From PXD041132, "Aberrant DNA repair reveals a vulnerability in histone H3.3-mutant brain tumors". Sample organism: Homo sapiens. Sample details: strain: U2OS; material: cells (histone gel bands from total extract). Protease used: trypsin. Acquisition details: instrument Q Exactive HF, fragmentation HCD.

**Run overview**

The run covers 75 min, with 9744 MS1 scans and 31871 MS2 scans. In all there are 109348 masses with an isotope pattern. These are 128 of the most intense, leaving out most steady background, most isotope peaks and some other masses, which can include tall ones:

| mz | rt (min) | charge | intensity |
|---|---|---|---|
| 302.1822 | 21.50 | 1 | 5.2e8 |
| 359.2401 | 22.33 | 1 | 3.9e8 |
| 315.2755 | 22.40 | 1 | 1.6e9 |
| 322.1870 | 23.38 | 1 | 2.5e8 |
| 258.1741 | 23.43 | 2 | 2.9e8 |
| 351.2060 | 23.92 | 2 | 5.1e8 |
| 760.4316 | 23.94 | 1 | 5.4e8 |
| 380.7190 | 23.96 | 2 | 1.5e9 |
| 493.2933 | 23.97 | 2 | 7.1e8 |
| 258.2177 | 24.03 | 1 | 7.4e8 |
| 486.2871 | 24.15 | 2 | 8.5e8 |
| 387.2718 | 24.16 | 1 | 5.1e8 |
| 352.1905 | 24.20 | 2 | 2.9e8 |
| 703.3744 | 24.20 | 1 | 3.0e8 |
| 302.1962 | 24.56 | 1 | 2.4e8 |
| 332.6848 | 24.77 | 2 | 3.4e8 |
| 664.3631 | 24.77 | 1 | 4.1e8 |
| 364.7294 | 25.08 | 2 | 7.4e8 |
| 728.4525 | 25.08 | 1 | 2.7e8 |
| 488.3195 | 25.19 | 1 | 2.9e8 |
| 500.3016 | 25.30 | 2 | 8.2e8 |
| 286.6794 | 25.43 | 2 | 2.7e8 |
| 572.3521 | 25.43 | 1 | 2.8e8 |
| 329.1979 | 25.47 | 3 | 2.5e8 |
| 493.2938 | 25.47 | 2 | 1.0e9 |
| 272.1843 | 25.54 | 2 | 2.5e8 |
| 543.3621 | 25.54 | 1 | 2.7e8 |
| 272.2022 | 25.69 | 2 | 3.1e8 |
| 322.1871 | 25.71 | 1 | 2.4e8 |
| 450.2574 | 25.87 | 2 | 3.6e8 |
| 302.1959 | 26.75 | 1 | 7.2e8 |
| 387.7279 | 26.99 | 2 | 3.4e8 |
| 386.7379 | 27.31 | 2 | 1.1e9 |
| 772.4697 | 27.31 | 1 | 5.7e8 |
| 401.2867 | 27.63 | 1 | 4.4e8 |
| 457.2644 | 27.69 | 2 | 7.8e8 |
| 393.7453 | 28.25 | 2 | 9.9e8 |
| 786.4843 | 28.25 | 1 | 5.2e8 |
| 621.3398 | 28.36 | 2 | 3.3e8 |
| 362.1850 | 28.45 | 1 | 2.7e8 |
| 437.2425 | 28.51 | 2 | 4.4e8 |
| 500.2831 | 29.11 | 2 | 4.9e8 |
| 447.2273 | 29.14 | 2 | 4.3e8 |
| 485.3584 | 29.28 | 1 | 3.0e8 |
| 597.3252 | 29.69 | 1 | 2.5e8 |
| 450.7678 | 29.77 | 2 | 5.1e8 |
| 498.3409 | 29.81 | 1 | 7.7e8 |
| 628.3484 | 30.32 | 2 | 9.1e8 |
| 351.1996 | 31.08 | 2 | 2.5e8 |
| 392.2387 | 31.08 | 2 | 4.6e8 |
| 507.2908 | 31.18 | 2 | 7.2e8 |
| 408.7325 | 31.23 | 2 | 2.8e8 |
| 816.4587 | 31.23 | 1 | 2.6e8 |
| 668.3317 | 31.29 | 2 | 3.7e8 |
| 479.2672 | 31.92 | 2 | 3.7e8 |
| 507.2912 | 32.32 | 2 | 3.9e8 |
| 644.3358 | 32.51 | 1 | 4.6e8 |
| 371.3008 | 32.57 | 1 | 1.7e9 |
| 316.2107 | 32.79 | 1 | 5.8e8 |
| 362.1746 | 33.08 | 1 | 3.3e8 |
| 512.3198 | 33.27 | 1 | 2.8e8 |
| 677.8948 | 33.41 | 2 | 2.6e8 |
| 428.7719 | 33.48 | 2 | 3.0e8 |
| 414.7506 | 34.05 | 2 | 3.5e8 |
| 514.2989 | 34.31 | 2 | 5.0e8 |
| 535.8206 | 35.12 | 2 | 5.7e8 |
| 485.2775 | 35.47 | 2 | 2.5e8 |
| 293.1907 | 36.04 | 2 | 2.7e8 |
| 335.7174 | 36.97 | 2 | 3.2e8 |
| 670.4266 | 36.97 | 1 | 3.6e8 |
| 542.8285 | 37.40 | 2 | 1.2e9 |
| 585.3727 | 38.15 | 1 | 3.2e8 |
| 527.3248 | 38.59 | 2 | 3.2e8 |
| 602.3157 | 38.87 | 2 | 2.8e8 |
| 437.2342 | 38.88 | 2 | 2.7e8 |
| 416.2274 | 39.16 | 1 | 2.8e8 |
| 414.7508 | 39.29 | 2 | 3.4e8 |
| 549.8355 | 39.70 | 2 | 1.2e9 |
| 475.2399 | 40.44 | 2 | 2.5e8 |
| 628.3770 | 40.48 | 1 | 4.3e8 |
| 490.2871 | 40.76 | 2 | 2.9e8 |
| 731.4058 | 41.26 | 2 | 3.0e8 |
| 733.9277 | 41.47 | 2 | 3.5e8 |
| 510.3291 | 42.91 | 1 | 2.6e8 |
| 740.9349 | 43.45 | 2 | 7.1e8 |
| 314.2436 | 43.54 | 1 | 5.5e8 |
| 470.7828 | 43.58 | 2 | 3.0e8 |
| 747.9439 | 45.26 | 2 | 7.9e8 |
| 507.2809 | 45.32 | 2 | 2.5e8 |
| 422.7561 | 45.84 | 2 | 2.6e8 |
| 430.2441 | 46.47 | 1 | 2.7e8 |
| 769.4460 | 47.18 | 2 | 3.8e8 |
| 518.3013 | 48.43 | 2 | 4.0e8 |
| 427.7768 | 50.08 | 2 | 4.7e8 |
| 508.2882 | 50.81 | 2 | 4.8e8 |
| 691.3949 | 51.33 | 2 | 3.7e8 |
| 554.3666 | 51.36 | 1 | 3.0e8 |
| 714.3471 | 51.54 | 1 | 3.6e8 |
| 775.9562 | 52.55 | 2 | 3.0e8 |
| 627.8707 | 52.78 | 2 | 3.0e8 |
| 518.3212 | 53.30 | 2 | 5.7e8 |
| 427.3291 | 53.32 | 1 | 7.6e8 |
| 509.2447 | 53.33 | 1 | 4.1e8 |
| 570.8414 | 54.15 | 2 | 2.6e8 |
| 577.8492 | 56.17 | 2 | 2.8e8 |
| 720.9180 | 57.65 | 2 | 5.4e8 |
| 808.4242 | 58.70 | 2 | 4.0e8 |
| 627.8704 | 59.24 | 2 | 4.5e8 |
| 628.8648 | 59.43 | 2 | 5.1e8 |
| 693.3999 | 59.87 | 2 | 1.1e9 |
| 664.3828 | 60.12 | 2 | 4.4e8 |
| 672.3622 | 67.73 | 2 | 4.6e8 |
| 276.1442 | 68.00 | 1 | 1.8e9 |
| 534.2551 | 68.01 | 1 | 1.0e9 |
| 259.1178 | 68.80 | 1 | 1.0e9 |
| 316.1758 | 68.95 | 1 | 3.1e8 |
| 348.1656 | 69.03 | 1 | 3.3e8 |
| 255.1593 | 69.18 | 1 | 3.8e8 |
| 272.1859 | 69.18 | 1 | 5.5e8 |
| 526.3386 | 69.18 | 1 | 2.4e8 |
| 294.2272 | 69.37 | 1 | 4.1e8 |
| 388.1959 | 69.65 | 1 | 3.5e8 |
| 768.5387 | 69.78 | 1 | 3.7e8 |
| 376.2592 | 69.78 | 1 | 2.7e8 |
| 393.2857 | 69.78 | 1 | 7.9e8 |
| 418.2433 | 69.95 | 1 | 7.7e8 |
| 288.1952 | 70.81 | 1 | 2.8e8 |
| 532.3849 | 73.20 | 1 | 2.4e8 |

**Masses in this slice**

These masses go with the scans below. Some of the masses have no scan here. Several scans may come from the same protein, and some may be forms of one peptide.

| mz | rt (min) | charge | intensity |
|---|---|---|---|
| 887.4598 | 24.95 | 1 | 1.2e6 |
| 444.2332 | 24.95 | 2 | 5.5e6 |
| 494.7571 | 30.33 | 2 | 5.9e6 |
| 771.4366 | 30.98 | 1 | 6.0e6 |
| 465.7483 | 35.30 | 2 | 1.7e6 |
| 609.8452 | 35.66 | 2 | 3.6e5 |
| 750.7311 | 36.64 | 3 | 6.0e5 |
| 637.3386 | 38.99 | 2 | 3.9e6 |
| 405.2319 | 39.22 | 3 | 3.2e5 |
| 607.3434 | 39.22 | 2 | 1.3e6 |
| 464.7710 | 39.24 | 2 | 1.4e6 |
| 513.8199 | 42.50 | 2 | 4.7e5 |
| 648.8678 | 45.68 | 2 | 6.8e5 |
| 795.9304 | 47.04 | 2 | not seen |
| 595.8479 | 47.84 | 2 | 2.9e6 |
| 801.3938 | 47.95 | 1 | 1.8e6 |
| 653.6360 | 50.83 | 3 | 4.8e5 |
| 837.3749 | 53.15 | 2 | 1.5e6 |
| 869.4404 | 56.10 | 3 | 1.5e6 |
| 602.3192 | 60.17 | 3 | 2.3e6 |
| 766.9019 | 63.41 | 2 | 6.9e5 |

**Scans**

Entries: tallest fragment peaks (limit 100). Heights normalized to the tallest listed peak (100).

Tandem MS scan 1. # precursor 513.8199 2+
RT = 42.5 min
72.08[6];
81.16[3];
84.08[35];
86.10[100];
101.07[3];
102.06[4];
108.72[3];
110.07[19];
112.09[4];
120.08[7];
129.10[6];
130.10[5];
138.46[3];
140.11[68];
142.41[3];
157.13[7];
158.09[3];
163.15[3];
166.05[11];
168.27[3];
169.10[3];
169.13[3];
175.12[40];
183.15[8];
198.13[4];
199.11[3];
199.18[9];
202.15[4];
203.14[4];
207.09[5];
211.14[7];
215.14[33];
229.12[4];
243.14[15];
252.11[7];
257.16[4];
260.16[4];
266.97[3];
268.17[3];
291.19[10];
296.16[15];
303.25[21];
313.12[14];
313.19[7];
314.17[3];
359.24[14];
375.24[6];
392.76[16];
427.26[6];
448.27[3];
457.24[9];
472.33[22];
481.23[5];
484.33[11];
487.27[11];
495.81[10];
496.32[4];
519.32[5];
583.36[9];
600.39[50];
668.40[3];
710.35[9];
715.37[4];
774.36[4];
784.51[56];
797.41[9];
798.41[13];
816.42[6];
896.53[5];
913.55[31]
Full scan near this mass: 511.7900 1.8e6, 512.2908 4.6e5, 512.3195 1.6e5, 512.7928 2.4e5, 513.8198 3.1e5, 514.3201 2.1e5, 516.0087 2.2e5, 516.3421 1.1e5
Labelled peaks: imm L/I 86.10, imm Q 101.07, imm E 102.06, imm R-NH3 112.09, y1-NH3 158.09, y1 175.12, a2 215.14, b2 243.14, int(K[Propionyl]Q) 313.19, y2 359.24, y5^2 392.76, b3 427.26, y6-H2O^2 448.27, y3 472.33, y4-NH3 583.36, y4 600.39, b5 668.40, y5 784.51, y6-NH3 896.53, y6 913.55
Matches:
#1 IEK[Propionyl]QLK[Propionyl]R	strong
From: DNA replication licensing factor MCM5 (MCM5, P33992) (or a close relative)

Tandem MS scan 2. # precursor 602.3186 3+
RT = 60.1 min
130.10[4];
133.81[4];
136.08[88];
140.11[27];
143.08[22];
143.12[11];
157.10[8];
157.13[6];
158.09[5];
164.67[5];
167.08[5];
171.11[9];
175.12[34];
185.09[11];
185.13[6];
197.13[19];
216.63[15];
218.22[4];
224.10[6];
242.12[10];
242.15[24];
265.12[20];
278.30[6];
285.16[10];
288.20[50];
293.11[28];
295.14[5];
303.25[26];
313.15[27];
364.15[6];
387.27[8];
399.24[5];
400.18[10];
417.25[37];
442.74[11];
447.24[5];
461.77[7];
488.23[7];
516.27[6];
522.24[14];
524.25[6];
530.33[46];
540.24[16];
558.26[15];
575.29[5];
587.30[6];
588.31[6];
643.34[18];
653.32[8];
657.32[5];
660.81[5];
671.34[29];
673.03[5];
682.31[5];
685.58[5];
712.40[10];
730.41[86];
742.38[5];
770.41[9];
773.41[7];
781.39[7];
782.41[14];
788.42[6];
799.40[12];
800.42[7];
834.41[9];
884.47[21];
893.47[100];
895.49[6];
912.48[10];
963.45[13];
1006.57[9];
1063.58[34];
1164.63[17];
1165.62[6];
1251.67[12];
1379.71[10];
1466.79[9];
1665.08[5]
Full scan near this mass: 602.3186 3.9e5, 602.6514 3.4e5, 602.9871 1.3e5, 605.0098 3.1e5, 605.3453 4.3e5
Labelled peaks: imm Y 136.08, b2 143.08, int(AV-CO) 143.12, int(PS-CO) 157.10, int(AL-CO) 157.13, y1-NH3 158.09, int(PS-H2O) 167.08, int(AV) 171.11, y1 175.12, int(PS) 185.09, int(AL) 185.13, int(VP) 197.13, int(PSG-H2O) 224.10, int(PSG) 242.12, b3 242.15, int(YE-CO) 265.12, y2 288.20, int(YE) 293.11, int(PSGA) 313.15, int(YEA) 364.15, y3-H2O 399.24, int(PSGAS) 400.18, y3 417.25, y7^2 447.24, y4 530.33, y6-H2O 712.40, y6 730.41, b9 742.38, y15-H2O^2 773.41, b10-H2O 781.39, y15^2 782.41, b10 799.40, y7 893.47, b11 912.48, y8 1006.57, y9 1063.58, y10 1164.63, y11 1251.67, y13 1379.71
Matches:
#1 AAVPSGASTGIYEALELR	very strong
From: Alpha-enolase (ENO1, P06733) (or a close relative)

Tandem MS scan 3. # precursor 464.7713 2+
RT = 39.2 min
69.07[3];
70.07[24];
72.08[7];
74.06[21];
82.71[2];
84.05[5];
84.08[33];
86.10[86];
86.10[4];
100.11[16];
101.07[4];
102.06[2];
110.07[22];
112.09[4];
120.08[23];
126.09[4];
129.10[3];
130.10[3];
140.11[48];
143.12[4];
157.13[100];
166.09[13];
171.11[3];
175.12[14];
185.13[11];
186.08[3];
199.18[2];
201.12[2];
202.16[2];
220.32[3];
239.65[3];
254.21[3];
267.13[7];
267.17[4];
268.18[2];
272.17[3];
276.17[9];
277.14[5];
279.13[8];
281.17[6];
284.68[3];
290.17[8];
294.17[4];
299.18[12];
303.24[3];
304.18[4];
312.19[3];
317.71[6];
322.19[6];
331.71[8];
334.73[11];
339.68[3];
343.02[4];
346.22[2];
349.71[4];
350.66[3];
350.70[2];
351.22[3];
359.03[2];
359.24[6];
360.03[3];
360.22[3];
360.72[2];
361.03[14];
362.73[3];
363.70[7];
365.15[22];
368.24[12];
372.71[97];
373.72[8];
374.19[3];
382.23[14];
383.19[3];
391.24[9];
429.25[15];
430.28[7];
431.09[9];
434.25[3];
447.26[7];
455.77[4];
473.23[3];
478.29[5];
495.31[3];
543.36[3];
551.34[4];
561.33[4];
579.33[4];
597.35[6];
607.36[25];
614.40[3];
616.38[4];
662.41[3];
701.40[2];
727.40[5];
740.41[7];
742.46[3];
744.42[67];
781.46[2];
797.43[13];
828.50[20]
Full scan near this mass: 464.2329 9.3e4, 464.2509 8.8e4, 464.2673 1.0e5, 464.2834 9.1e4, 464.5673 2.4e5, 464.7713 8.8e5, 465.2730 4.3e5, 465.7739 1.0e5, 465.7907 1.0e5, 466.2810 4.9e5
Labelled peaks: imm T 74.06, imm L/I 86.10, imm H 110.07, imm R-NH3 112.09, imm F 120.08, a2 157.13, y1 166.09, b2 185.13, b4^2 239.65, y2 267.13, int(HR) 294.17, b3-H2O 304.18, b3 322.19, b5^2 331.71, y5-H2O^2 363.70, y5^2 372.71, b6-NH3^2 373.72, b6^2 382.23, y6^2 429.25, precursor-H2O^2 455.77, b4 478.29, int(HRK[Propionyl]T) 579.33, y4 607.36, b5 662.41, y5 744.42
Matches:
#1 AIHRK[Propionyl]TF	strong
From: Beta-centractin (ACTR1B, P42025)

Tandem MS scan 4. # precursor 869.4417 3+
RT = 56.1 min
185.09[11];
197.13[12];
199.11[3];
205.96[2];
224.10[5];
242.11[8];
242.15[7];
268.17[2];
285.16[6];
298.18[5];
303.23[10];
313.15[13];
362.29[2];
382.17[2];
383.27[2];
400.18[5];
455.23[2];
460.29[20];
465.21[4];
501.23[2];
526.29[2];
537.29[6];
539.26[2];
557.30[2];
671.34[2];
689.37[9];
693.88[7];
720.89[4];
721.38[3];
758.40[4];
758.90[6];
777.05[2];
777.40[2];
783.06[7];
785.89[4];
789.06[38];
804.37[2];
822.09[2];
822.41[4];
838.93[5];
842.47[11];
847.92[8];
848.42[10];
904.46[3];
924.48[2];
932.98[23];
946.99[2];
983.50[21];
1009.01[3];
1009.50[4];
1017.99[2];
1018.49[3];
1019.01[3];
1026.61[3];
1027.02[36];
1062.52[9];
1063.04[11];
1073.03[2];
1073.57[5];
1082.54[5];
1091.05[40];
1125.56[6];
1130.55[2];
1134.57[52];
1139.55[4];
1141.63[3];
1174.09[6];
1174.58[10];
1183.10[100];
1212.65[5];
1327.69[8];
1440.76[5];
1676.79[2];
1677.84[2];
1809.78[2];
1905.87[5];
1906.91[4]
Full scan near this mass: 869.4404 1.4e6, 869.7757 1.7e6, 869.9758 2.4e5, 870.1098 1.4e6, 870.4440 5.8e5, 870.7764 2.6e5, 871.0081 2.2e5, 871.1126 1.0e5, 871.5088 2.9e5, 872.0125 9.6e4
Labelled peaks: int(PS) 185.09, int(VP) 197.13, int(PSG-H2O) 224.10, int(PSG) 242.11, b3 242.15, int(AVP) 268.17, int(PSGA) 313.15, int(PSGAS) 400.18, int(PSGAST) 501.23, y21^3 789.06, y22^3 822.09, y13-H2O^2 838.93, y13^2 847.92, y13^2 13C 848.42, y14^2 904.46, y15^2 932.98, y16^2 983.50, y17-NH3^2 1018.49, y17^2 1027.02, y19-NH3^2 1082.54, y19^2 1091.05, y20-H2O^2 1125.56, y20^2 1134.57, y21-H2O^2 1174.09, y21-NH3^2 1174.58, y21^2 1183.10
Matches:
#1 AAVPSGASTGIYEALELRDNDK[Lactyl]TR	very weak
From: Alpha-enolase (ENO1, P06733), if the peptide is right

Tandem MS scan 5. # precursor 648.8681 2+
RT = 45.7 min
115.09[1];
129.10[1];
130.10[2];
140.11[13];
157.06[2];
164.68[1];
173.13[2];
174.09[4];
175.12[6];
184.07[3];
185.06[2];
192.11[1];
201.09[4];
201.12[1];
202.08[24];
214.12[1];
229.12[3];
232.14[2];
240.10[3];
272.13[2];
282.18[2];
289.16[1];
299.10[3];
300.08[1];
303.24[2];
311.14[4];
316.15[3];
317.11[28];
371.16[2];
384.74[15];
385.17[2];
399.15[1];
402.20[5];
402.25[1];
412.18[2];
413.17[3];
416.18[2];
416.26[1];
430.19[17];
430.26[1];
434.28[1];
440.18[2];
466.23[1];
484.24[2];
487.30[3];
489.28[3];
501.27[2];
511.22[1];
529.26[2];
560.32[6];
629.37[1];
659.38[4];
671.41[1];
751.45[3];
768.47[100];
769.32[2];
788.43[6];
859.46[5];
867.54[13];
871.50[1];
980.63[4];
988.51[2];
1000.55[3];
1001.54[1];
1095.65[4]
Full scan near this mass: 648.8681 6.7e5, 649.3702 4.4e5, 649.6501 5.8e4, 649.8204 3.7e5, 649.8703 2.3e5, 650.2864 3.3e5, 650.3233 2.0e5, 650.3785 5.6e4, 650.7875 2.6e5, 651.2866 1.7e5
Labelled peaks: a2 174.09, y1 175.12, b2-H2O 184.07, b2-NH3 185.06, int(DL-CO) 201.12, b2 202.08, int(DL) 229.12, y2 232.14, int(PK[Propionyl]) 282.18, b3-H2O 299.10, b3-NH3 300.08, int(SDL) 316.15, b3 317.11, y6^2 384.74, a4 402.20, b4-H2O 412.18, b4-NH3 413.17, y3 416.26, b4 430.19, y7^2 434.28, y4 487.30, a5 501.27, b5 529.26, y5 671.41, y6-NH3 751.45, y6 768.47, y7 867.54, y8 980.63, y9 1095.65
Matches:
#1 NSDLVPK[Propionyl]AK[Propionyl]GR	strong
From: R3H domain-containing protein 4 (R3HDM4, Q96D70)

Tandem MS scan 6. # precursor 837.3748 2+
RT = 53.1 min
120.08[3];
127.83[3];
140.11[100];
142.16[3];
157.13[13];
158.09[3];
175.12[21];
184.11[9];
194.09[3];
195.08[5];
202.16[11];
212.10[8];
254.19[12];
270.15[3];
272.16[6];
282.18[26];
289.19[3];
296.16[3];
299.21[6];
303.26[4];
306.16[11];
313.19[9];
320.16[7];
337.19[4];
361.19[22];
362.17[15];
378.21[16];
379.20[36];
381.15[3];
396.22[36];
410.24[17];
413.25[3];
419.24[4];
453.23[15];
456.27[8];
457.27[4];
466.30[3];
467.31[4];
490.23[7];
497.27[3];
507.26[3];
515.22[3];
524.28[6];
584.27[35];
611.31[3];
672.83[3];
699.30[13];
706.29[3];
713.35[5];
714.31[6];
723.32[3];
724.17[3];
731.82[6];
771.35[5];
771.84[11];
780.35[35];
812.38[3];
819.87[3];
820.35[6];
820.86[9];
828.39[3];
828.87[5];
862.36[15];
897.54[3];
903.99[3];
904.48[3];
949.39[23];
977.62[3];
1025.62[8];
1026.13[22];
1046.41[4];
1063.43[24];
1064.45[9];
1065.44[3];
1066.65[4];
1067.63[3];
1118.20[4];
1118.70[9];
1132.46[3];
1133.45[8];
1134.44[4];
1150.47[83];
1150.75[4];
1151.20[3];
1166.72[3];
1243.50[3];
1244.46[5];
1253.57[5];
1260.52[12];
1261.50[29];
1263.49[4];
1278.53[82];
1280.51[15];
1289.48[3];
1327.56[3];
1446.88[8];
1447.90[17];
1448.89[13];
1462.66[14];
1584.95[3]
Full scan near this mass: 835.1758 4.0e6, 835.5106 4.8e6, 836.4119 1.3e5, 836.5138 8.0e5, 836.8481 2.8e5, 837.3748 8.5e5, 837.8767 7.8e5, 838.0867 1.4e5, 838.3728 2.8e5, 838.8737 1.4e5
Labelled peaks: imm F 120.08, y1-NH3 158.09, y1 175.12, a2 184.11, b2-H2O 194.09, b2-NH3 195.08, b2 212.10, int(PK[Propionyl]-CO) 254.19, int(PK[Propionyl]) 282.18, y2 306.16, int(K[Propionyl]Q) 313.19, b3-H2O 378.21, b3-NH3 379.20, b3 396.22, int(PK[Propionyl]Q) 410.24, y3 453.23, int(PK[Propionyl]QS) 497.27, b4-NH3 507.26, b4 524.28, y4 584.27, b5 611.31, y5 699.30, y11-NH3^2 723.32, y11^2 731.82, y12-H2O^2 771.35, y12-NH3^2 771.84, y12^2 780.35, precursor-NH3^2 828.87, y6 862.36, y7 949.39, y8-NH3 1046.41, y8 1063.43, y9-H2O 1132.46, y9-NH3 1133.45, y9 1150.47, y10-H2O 1260.52, y10-NH3 1261.50, y10 1278.53, y11 1462.66
Matches:
#1 NPK[Propionyl]QSNSYDMFMR	strong
From: Aspartate--tRNA ligase, cytoplasmic (DARS1, P14868)

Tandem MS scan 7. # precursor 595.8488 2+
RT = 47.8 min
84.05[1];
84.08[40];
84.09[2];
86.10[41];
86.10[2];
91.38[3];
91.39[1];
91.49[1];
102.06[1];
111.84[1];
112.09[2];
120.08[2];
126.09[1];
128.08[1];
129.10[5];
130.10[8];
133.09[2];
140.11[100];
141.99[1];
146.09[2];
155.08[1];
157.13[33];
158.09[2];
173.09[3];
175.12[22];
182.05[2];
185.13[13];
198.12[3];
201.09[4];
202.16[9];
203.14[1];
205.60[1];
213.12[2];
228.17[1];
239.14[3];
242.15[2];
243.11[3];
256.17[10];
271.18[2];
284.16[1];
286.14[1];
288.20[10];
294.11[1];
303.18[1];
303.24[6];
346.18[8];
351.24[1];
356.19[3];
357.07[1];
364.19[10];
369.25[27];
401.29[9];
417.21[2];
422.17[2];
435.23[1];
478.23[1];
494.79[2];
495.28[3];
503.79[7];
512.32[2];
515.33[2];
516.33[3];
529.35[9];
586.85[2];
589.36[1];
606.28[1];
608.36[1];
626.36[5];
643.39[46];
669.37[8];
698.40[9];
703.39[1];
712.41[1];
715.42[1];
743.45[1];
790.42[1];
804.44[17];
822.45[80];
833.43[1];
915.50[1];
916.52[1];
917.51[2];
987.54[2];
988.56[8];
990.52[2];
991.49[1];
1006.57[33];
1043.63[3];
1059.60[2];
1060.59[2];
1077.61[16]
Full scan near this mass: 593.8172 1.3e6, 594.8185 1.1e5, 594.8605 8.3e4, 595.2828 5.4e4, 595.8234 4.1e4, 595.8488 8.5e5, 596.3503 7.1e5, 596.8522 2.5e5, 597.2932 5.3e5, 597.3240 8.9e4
Labelled peaks: imm Q-NH3 84.05, imm L/I 86.10, imm R-NH3 112.09, a2 157.13, y1-NH3 158.09, y1 175.12, b2 185.13, y2-NH3 271.18, y2 288.20, int(NQL) 356.19, y3 401.29, int(K[Lactyl]YN) 478.23, y7-NH3^2 495.28, y7^2 503.79, y4-NH3 512.32, y4 529.35, precursor-H2O^2 586.85, y5-NH3 626.36, y5 643.39, y7 1006.57, y8-NH3 1060.59, y8 1077.61
Matches:
#1 LAK[Lactyl]YNQLLR	moderate
From: Alpha-enolase (ENO1, P06733), if the peptide is right

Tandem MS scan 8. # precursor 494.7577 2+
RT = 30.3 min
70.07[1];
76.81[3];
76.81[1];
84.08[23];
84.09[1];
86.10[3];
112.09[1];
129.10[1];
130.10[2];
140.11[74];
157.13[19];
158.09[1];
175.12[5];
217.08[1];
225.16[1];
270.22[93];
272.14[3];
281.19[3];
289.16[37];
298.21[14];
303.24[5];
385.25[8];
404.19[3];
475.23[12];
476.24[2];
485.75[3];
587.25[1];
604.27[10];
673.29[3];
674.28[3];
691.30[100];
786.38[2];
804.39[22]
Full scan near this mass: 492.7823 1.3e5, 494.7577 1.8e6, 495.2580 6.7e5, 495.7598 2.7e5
Labelled peaks: imm L/I 86.10, imm R-NH3 112.09, a1 157.13, y1-NH3 158.09, y1 175.12, int(SE) 217.08, a2 270.22, y2-NH3 272.14, b2-NH3 281.19, y2 289.16, b2 298.21, b3 385.25, y3 404.19, y4 475.23, precursor-H2O^2 485.75, y5 604.27, y6-H2O 673.29, y6-NH3 674.28, y6 691.30, y7-H2O 786.38, y7 804.39
Matches:
#1 K[Propionyl]LSEADNR	moderate
#2 [Propionyl]-KLSEADNR	very weak
From: Translocon-associated protein subunit gamma (SSR3, Q9UNL2)

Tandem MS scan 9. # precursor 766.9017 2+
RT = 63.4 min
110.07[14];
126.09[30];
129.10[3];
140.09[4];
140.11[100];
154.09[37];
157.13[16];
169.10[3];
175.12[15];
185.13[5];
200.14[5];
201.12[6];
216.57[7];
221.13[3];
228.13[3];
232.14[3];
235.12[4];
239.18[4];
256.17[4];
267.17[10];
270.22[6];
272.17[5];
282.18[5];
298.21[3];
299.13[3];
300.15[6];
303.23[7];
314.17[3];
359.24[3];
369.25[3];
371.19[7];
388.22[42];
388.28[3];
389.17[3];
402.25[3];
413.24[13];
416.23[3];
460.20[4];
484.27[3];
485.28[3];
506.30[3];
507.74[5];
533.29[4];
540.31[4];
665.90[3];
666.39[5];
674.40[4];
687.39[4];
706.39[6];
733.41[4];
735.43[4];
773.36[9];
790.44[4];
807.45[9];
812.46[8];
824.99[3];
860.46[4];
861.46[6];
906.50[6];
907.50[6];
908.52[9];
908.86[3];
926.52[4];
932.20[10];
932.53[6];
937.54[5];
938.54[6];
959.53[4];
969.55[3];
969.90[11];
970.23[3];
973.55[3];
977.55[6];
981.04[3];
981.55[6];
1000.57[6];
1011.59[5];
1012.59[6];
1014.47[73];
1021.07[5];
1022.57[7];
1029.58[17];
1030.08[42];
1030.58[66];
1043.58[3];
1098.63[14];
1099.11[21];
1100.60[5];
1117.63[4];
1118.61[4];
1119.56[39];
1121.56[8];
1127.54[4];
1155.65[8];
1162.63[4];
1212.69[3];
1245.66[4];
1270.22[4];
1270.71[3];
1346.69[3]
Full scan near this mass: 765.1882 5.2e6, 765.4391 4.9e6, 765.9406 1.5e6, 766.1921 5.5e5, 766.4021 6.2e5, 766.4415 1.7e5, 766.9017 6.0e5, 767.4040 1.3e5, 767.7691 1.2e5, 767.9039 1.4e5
Labelled peaks: y1 175.12, a2 201.12, y2 232.14, y4 402.25, b3 413.24, y5 533.29, y8 907.50, y10 1119.56
Matches:
#1 DIK[Propionyl]PDNFLMGIGR as its M+1 isotope	very weak
From: Casein kinase I isoform alpha (CSNK1A1, P48729), if the peptide is right

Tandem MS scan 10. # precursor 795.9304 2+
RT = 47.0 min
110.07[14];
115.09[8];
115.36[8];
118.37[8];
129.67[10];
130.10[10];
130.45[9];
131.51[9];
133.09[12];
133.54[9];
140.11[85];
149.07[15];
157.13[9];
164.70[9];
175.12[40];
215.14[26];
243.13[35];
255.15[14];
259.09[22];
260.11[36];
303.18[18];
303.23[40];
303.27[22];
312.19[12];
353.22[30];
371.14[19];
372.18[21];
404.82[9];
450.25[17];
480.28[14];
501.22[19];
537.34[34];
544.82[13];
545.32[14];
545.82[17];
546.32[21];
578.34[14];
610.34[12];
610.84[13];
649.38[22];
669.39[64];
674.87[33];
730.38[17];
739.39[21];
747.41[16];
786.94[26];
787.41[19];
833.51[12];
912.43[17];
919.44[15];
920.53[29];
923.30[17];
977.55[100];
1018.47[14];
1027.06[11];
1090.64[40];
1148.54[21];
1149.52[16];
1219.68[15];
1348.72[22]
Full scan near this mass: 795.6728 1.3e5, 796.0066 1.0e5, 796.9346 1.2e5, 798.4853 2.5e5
Labelled peaks: y1 175.12, a2 215.14, b2 243.13, int(EE) 259.09, y3 303.18, b3 372.18, y4 450.25, y9-H2O^2 480.28, b4 501.22, y10^2 545.82, y10^2 13C 546.32, y5 578.34, y11^2 610.34, y11^2 13C 610.84, y6 649.38, y12^2 674.87, y13-H2O^2 730.38, y13^2 739.39, precursor-NH3^2 787.41, y7 833.51, y8 920.53, y9 977.55, y10 1090.64, y11 1219.68, y12 1348.72
Matches:
#1 IEEELGSK[Propionyl]AKFAGR	strong
From: Alpha-enolase (ENO1, P06733)

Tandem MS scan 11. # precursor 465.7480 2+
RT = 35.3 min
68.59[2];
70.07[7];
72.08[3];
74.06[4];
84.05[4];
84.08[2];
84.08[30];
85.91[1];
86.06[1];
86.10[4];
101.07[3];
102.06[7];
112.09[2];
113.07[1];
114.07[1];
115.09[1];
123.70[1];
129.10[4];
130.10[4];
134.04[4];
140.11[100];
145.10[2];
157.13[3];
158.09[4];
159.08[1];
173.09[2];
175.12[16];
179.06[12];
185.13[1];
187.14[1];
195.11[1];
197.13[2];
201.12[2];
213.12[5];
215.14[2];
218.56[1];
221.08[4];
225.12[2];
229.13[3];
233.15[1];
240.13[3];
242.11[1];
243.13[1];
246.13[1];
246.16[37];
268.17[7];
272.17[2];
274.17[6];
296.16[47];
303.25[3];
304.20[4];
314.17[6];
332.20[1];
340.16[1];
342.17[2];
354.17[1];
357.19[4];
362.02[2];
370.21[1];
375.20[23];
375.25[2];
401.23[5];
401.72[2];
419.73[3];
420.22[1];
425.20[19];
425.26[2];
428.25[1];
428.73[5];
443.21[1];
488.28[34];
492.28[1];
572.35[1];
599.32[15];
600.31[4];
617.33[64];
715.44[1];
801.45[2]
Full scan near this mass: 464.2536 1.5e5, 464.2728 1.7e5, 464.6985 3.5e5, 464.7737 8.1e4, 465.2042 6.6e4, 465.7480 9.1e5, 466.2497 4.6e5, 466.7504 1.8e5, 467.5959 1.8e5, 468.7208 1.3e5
Labelled peaks: imm E-H2O 84.05, imm L/I 86.10, a1 102.06, imm R-NH3 112.09, y1-NH3 158.09, y1 175.12, int(EL-CO) 215.14, int(EL-H2O) 225.12, y2-NH3 229.13, int(EL) 243.13, y2 246.16, b2-H2O 296.16, b2 314.17, y3-H2O 357.19, y3 375.20, y6^2 401.23, b3-H2O 425.20, b3 443.21, y4 488.28, y5-H2O 599.32, y5 617.33, y6 801.45
Matches:
#1 EK[Propionyl]ELEAR	strong
From: Flotillin-1 (FLOT1, O75955)

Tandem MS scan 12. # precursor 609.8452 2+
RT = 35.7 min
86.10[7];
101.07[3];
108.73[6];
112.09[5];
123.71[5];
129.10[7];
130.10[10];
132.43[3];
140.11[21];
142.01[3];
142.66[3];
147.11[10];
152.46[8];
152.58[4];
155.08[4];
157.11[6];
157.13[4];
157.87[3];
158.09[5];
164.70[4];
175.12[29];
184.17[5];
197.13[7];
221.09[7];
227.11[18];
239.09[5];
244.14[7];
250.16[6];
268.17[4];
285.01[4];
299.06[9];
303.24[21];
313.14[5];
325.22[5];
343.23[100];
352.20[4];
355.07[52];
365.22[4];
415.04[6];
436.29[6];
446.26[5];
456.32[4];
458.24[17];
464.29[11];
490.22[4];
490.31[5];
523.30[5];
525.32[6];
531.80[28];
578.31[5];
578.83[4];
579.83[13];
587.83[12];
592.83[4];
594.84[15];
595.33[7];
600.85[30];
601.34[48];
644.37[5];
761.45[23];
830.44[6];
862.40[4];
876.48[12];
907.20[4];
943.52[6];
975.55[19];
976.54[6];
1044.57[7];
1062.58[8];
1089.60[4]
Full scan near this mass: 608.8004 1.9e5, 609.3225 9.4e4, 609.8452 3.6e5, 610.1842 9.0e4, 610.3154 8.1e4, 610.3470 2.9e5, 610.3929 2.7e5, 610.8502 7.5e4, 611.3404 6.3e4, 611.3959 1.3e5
Labelled peaks: imm L/I 86.10, imm R-NH3 112.09, y1-H2O 157.11, y1-NH3 158.09, y1 175.12, b2-NH3 227.11, b2 244.14, b4 458.24, y4 490.31, precursor-H2O^2 600.85, y6 761.45, b7 830.44, y7 876.48, b8 943.52, y8 975.55, b9 1044.57
Matches:
#1 SRVDSK[Propionyl]TLTR	strong
From: BOS complex subunit NCLN (NCLN, Q969V3)

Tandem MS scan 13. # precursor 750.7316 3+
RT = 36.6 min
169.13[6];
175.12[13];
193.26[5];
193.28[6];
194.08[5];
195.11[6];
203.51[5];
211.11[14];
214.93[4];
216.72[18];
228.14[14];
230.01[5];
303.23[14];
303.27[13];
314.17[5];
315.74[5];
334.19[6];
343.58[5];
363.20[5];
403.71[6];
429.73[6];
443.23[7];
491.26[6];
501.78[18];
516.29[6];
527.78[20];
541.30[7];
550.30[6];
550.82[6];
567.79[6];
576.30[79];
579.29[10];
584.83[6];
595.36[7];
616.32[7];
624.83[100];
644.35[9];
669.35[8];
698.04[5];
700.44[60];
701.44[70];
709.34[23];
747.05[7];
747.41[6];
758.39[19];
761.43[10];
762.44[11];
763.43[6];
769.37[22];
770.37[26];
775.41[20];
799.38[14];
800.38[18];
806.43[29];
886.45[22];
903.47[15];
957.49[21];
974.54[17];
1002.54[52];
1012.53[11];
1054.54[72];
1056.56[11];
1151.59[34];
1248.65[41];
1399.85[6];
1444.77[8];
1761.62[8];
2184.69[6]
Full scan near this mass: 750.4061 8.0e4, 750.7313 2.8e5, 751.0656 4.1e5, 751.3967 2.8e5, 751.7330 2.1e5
Labelled peaks: y1 175.12, int(PP) 195.11, b2-NH3 211.11, b2 228.14, int(EK[Propionyl]) 314.17, int(HPV) 334.19, int(PPPA) 363.20, b6^2 403.71, b7-H2O^2 443.23, b8^2 501.78, y4 516.29, y9^2 527.78, b4 541.30, b9^2 550.30, y10-NH3^2 567.79, y10^2 576.30, int(EK[Propionyl]QH) 579.29, y11-NH3^2 616.32, y11^2 624.83, y5 644.35, b5 669.35, y6 758.39, b6 806.43, y7 886.45, b7 903.47, y8 957.49, a8 974.54, b8 1002.54, y9 1054.54, y10 1151.59, y11 1248.65, y13 1444.77
Matches:
#1 VQEK[Propionyl]QHPVPPPAQNQNQVR	strong
From: Zyxin (ZYX, Q15942)

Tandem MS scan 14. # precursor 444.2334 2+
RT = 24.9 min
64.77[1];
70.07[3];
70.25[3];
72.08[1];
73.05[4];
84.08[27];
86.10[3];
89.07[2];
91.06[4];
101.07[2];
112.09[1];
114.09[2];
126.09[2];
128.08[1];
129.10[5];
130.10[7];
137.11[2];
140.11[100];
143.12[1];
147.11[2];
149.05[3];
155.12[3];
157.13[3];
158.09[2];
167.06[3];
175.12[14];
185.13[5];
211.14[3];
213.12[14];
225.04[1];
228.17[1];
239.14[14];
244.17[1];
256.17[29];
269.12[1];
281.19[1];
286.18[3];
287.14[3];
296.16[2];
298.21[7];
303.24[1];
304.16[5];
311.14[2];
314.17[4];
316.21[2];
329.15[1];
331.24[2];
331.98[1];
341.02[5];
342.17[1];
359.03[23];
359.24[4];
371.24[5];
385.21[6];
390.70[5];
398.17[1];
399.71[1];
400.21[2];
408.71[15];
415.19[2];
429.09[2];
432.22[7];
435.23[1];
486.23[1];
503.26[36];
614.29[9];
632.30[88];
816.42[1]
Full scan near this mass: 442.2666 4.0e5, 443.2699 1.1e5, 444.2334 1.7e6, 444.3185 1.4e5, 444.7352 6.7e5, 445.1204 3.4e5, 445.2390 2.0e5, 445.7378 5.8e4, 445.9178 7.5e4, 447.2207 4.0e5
Labelled peaks: imm Q 101.07, imm R-NH3 112.09, y1-NH3 158.09, y1 175.12, a2 228.17, b2-NH3 239.14, b2 256.17, int(K[Propionyl]E-CO) 286.18, y2-NH3 287.14, int(K[Propionyl]E-H2O) 296.16, y2 304.16, int(EAQ-H2O) 311.14, int(K[Propionyl]E) 314.17, int(EAQ) 329.15, b3 385.21, y6-H2O^2 399.71, y6^2 408.71, y3-NH3 415.19, y3 432.22, precursor-H2O^2 435.23, y4-NH3 486.23, y4 503.26, y5-H2O 614.29, y5 632.30, y6 816.42
Matches:
#1 AK[Propionyl]EAQER	strong
From: Leucine-rich repeat-containing protein 59 (LRRC59, Q96AG4)

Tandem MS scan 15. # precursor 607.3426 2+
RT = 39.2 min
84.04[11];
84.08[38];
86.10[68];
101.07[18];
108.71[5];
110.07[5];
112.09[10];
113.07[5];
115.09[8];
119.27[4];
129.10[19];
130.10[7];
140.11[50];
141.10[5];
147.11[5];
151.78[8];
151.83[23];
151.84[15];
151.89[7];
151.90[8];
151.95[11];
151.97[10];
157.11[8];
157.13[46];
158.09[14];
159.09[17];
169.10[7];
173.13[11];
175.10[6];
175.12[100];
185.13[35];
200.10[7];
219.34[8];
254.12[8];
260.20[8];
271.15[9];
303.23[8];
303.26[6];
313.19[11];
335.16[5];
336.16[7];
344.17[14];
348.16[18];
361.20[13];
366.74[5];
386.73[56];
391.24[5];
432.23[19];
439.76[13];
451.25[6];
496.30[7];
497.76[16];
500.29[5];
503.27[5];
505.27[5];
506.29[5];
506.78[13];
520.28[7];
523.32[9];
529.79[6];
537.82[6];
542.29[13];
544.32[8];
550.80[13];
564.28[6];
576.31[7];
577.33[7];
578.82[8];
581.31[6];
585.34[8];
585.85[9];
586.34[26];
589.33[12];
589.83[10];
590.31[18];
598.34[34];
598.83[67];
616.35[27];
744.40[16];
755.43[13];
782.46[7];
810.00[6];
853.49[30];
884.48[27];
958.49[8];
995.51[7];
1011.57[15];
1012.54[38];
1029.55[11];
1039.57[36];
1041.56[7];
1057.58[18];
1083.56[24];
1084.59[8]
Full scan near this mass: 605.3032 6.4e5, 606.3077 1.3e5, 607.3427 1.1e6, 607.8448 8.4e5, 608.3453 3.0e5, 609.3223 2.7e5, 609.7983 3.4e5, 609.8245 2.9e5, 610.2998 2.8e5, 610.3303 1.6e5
Labelled peaks: imm E-H2O 84.04, imm L/I 86.10, imm Q 101.07, imm R-NH3 112.09, y1-H2O 157.11, a2 157.13, y1-NH3 158.09, imm W 159.09, y1 175.12, b2 185.13, int(AQ) 200.10, b3 313.19, y2-NH3 344.17, y2 361.20, y5^2 386.73, y3 432.23, y6^2 451.25, b8^2 520.28, y8-NH3^2 542.29, y8^2 550.80, b5-NH3 581.31, b5 598.34, precursor-NH3^2 598.83, y4 616.35, y5-NH3 755.43, b7 853.49, y6-NH3 884.48, a8 1011.57, y7-NH3 1012.54, y7 1029.55, b8 1039.57, y8-NH3 1083.56
Matches:
#1 LAQERK[Propionyl]AWR	strong
From: SUMO-conjugating enzyme UBC9 (UBE2I, P63279)

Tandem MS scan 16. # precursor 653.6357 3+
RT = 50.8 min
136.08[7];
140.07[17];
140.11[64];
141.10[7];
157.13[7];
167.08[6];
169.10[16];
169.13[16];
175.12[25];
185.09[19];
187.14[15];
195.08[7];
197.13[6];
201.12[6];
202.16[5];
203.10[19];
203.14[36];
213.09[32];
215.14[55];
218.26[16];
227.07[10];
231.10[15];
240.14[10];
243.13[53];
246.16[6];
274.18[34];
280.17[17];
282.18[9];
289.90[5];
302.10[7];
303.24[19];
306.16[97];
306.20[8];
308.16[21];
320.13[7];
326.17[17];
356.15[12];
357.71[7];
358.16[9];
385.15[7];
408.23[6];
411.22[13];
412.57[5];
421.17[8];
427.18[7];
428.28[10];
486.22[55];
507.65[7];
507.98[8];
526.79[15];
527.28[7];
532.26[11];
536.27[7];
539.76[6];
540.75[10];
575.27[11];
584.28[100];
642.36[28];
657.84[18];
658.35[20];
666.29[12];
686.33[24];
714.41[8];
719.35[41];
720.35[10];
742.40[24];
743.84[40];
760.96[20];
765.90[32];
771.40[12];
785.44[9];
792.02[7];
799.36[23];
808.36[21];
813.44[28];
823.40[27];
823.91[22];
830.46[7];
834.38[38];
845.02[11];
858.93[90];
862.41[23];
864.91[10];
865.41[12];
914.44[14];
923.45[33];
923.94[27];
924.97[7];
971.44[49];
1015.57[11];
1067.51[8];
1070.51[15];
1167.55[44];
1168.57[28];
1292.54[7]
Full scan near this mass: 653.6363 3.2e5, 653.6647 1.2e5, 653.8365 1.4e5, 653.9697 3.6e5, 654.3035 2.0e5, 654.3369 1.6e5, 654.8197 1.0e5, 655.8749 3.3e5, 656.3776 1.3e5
Labelled peaks: y1 175.12, a2 203.10, b2-H2O 213.09, b2 231.10, int(EDG) 302.10, y2 306.16, int(DGF) 320.13, b3-H2O 326.17, int(LED) 358.16, y8^2 486.22, y10-H2O^2 575.27, y10^2 584.28, y12^2 686.33, y6 719.35, y13^2 743.84, y14-H2O^2 799.36, y14^2 808.36, y7 834.38, y15^2 864.91, y8 971.44, y9 1070.51, y10 1167.55
Matches:
#1 ETLEDGFPVHDGK[Propionyl]GDMR	moderate
From: Heme oxygenase 2 (HMOX2, P30519), if the peptide is right

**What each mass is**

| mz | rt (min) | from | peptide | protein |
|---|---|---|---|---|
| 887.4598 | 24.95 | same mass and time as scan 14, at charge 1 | AK[Propionyl]EAQER | LRRC59 |
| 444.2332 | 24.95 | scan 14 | AK[Propionyl]EAQER | LRRC59 |
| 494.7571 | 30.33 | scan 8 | K[Propionyl]LSEADNR (site uncertain) | SSR3 |
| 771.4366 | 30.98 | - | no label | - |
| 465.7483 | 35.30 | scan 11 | EK[Propionyl]ELEAR | FLOT1 |
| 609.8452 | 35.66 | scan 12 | SRVDSK[Propionyl]TLTR | NCLN |
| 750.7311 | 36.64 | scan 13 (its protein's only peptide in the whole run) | VQEK[Propionyl]QHPVPPPAQNQNQVR | ZYX (rests on one peptide) |
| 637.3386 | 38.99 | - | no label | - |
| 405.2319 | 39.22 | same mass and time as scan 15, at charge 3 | LAQERK[Propionyl]AWR | UBE2I |
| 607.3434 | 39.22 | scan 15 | LAQERK[Propionyl]AWR | UBE2I |
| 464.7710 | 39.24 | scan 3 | AIHRK[Propionyl]TF | ACTR1B |
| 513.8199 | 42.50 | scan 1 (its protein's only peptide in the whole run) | IEK[Propionyl]QLK[Propionyl]R | MCM5 (or a close relative) (rests on one peptide) |
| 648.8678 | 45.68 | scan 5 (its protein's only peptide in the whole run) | NSDLVPK[Propionyl]AK[Propionyl]GR | R3HDM4 (rests on one peptide) |
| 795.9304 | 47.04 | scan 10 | IEEELGSK[Propionyl]AKFAGR | ENO1 |
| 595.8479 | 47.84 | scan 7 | LAK[Lactyl]YNQLLR (uncertain) | ENO1, if the peptide is right |
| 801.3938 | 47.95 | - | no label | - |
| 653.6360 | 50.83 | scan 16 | ETLEDGFPVHDGK[Propionyl]GDMR (uncertain) | HMOX2, if the peptide is right |
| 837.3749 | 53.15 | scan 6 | NPK[Propionyl]QSNSYDMFMR | DARS1 |
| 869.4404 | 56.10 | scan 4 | AAVPSGASTGIYEALELRDNDK[Lactyl]TR (only a guess) | ENO1, if the peptide is right |
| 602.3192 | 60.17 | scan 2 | AAVPSGASTGIYEALELR | ENO1 (or a close relative) |
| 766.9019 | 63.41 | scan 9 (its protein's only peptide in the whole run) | DIK[Propionyl]PDNFLMGIGR as its M+1 isotope (only a guess) | CSNK1A1, if the peptide is right (rests on one peptide) |

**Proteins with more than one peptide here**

- Scans 2 and 10: 2 peptides of Alpha-enolase (ENO1, P06733). These scans cover residues 33-50 and 413-426 of its 434 residues. 1 of the peptides could also come from a close relative. Scans 4 and 7 may belong here too.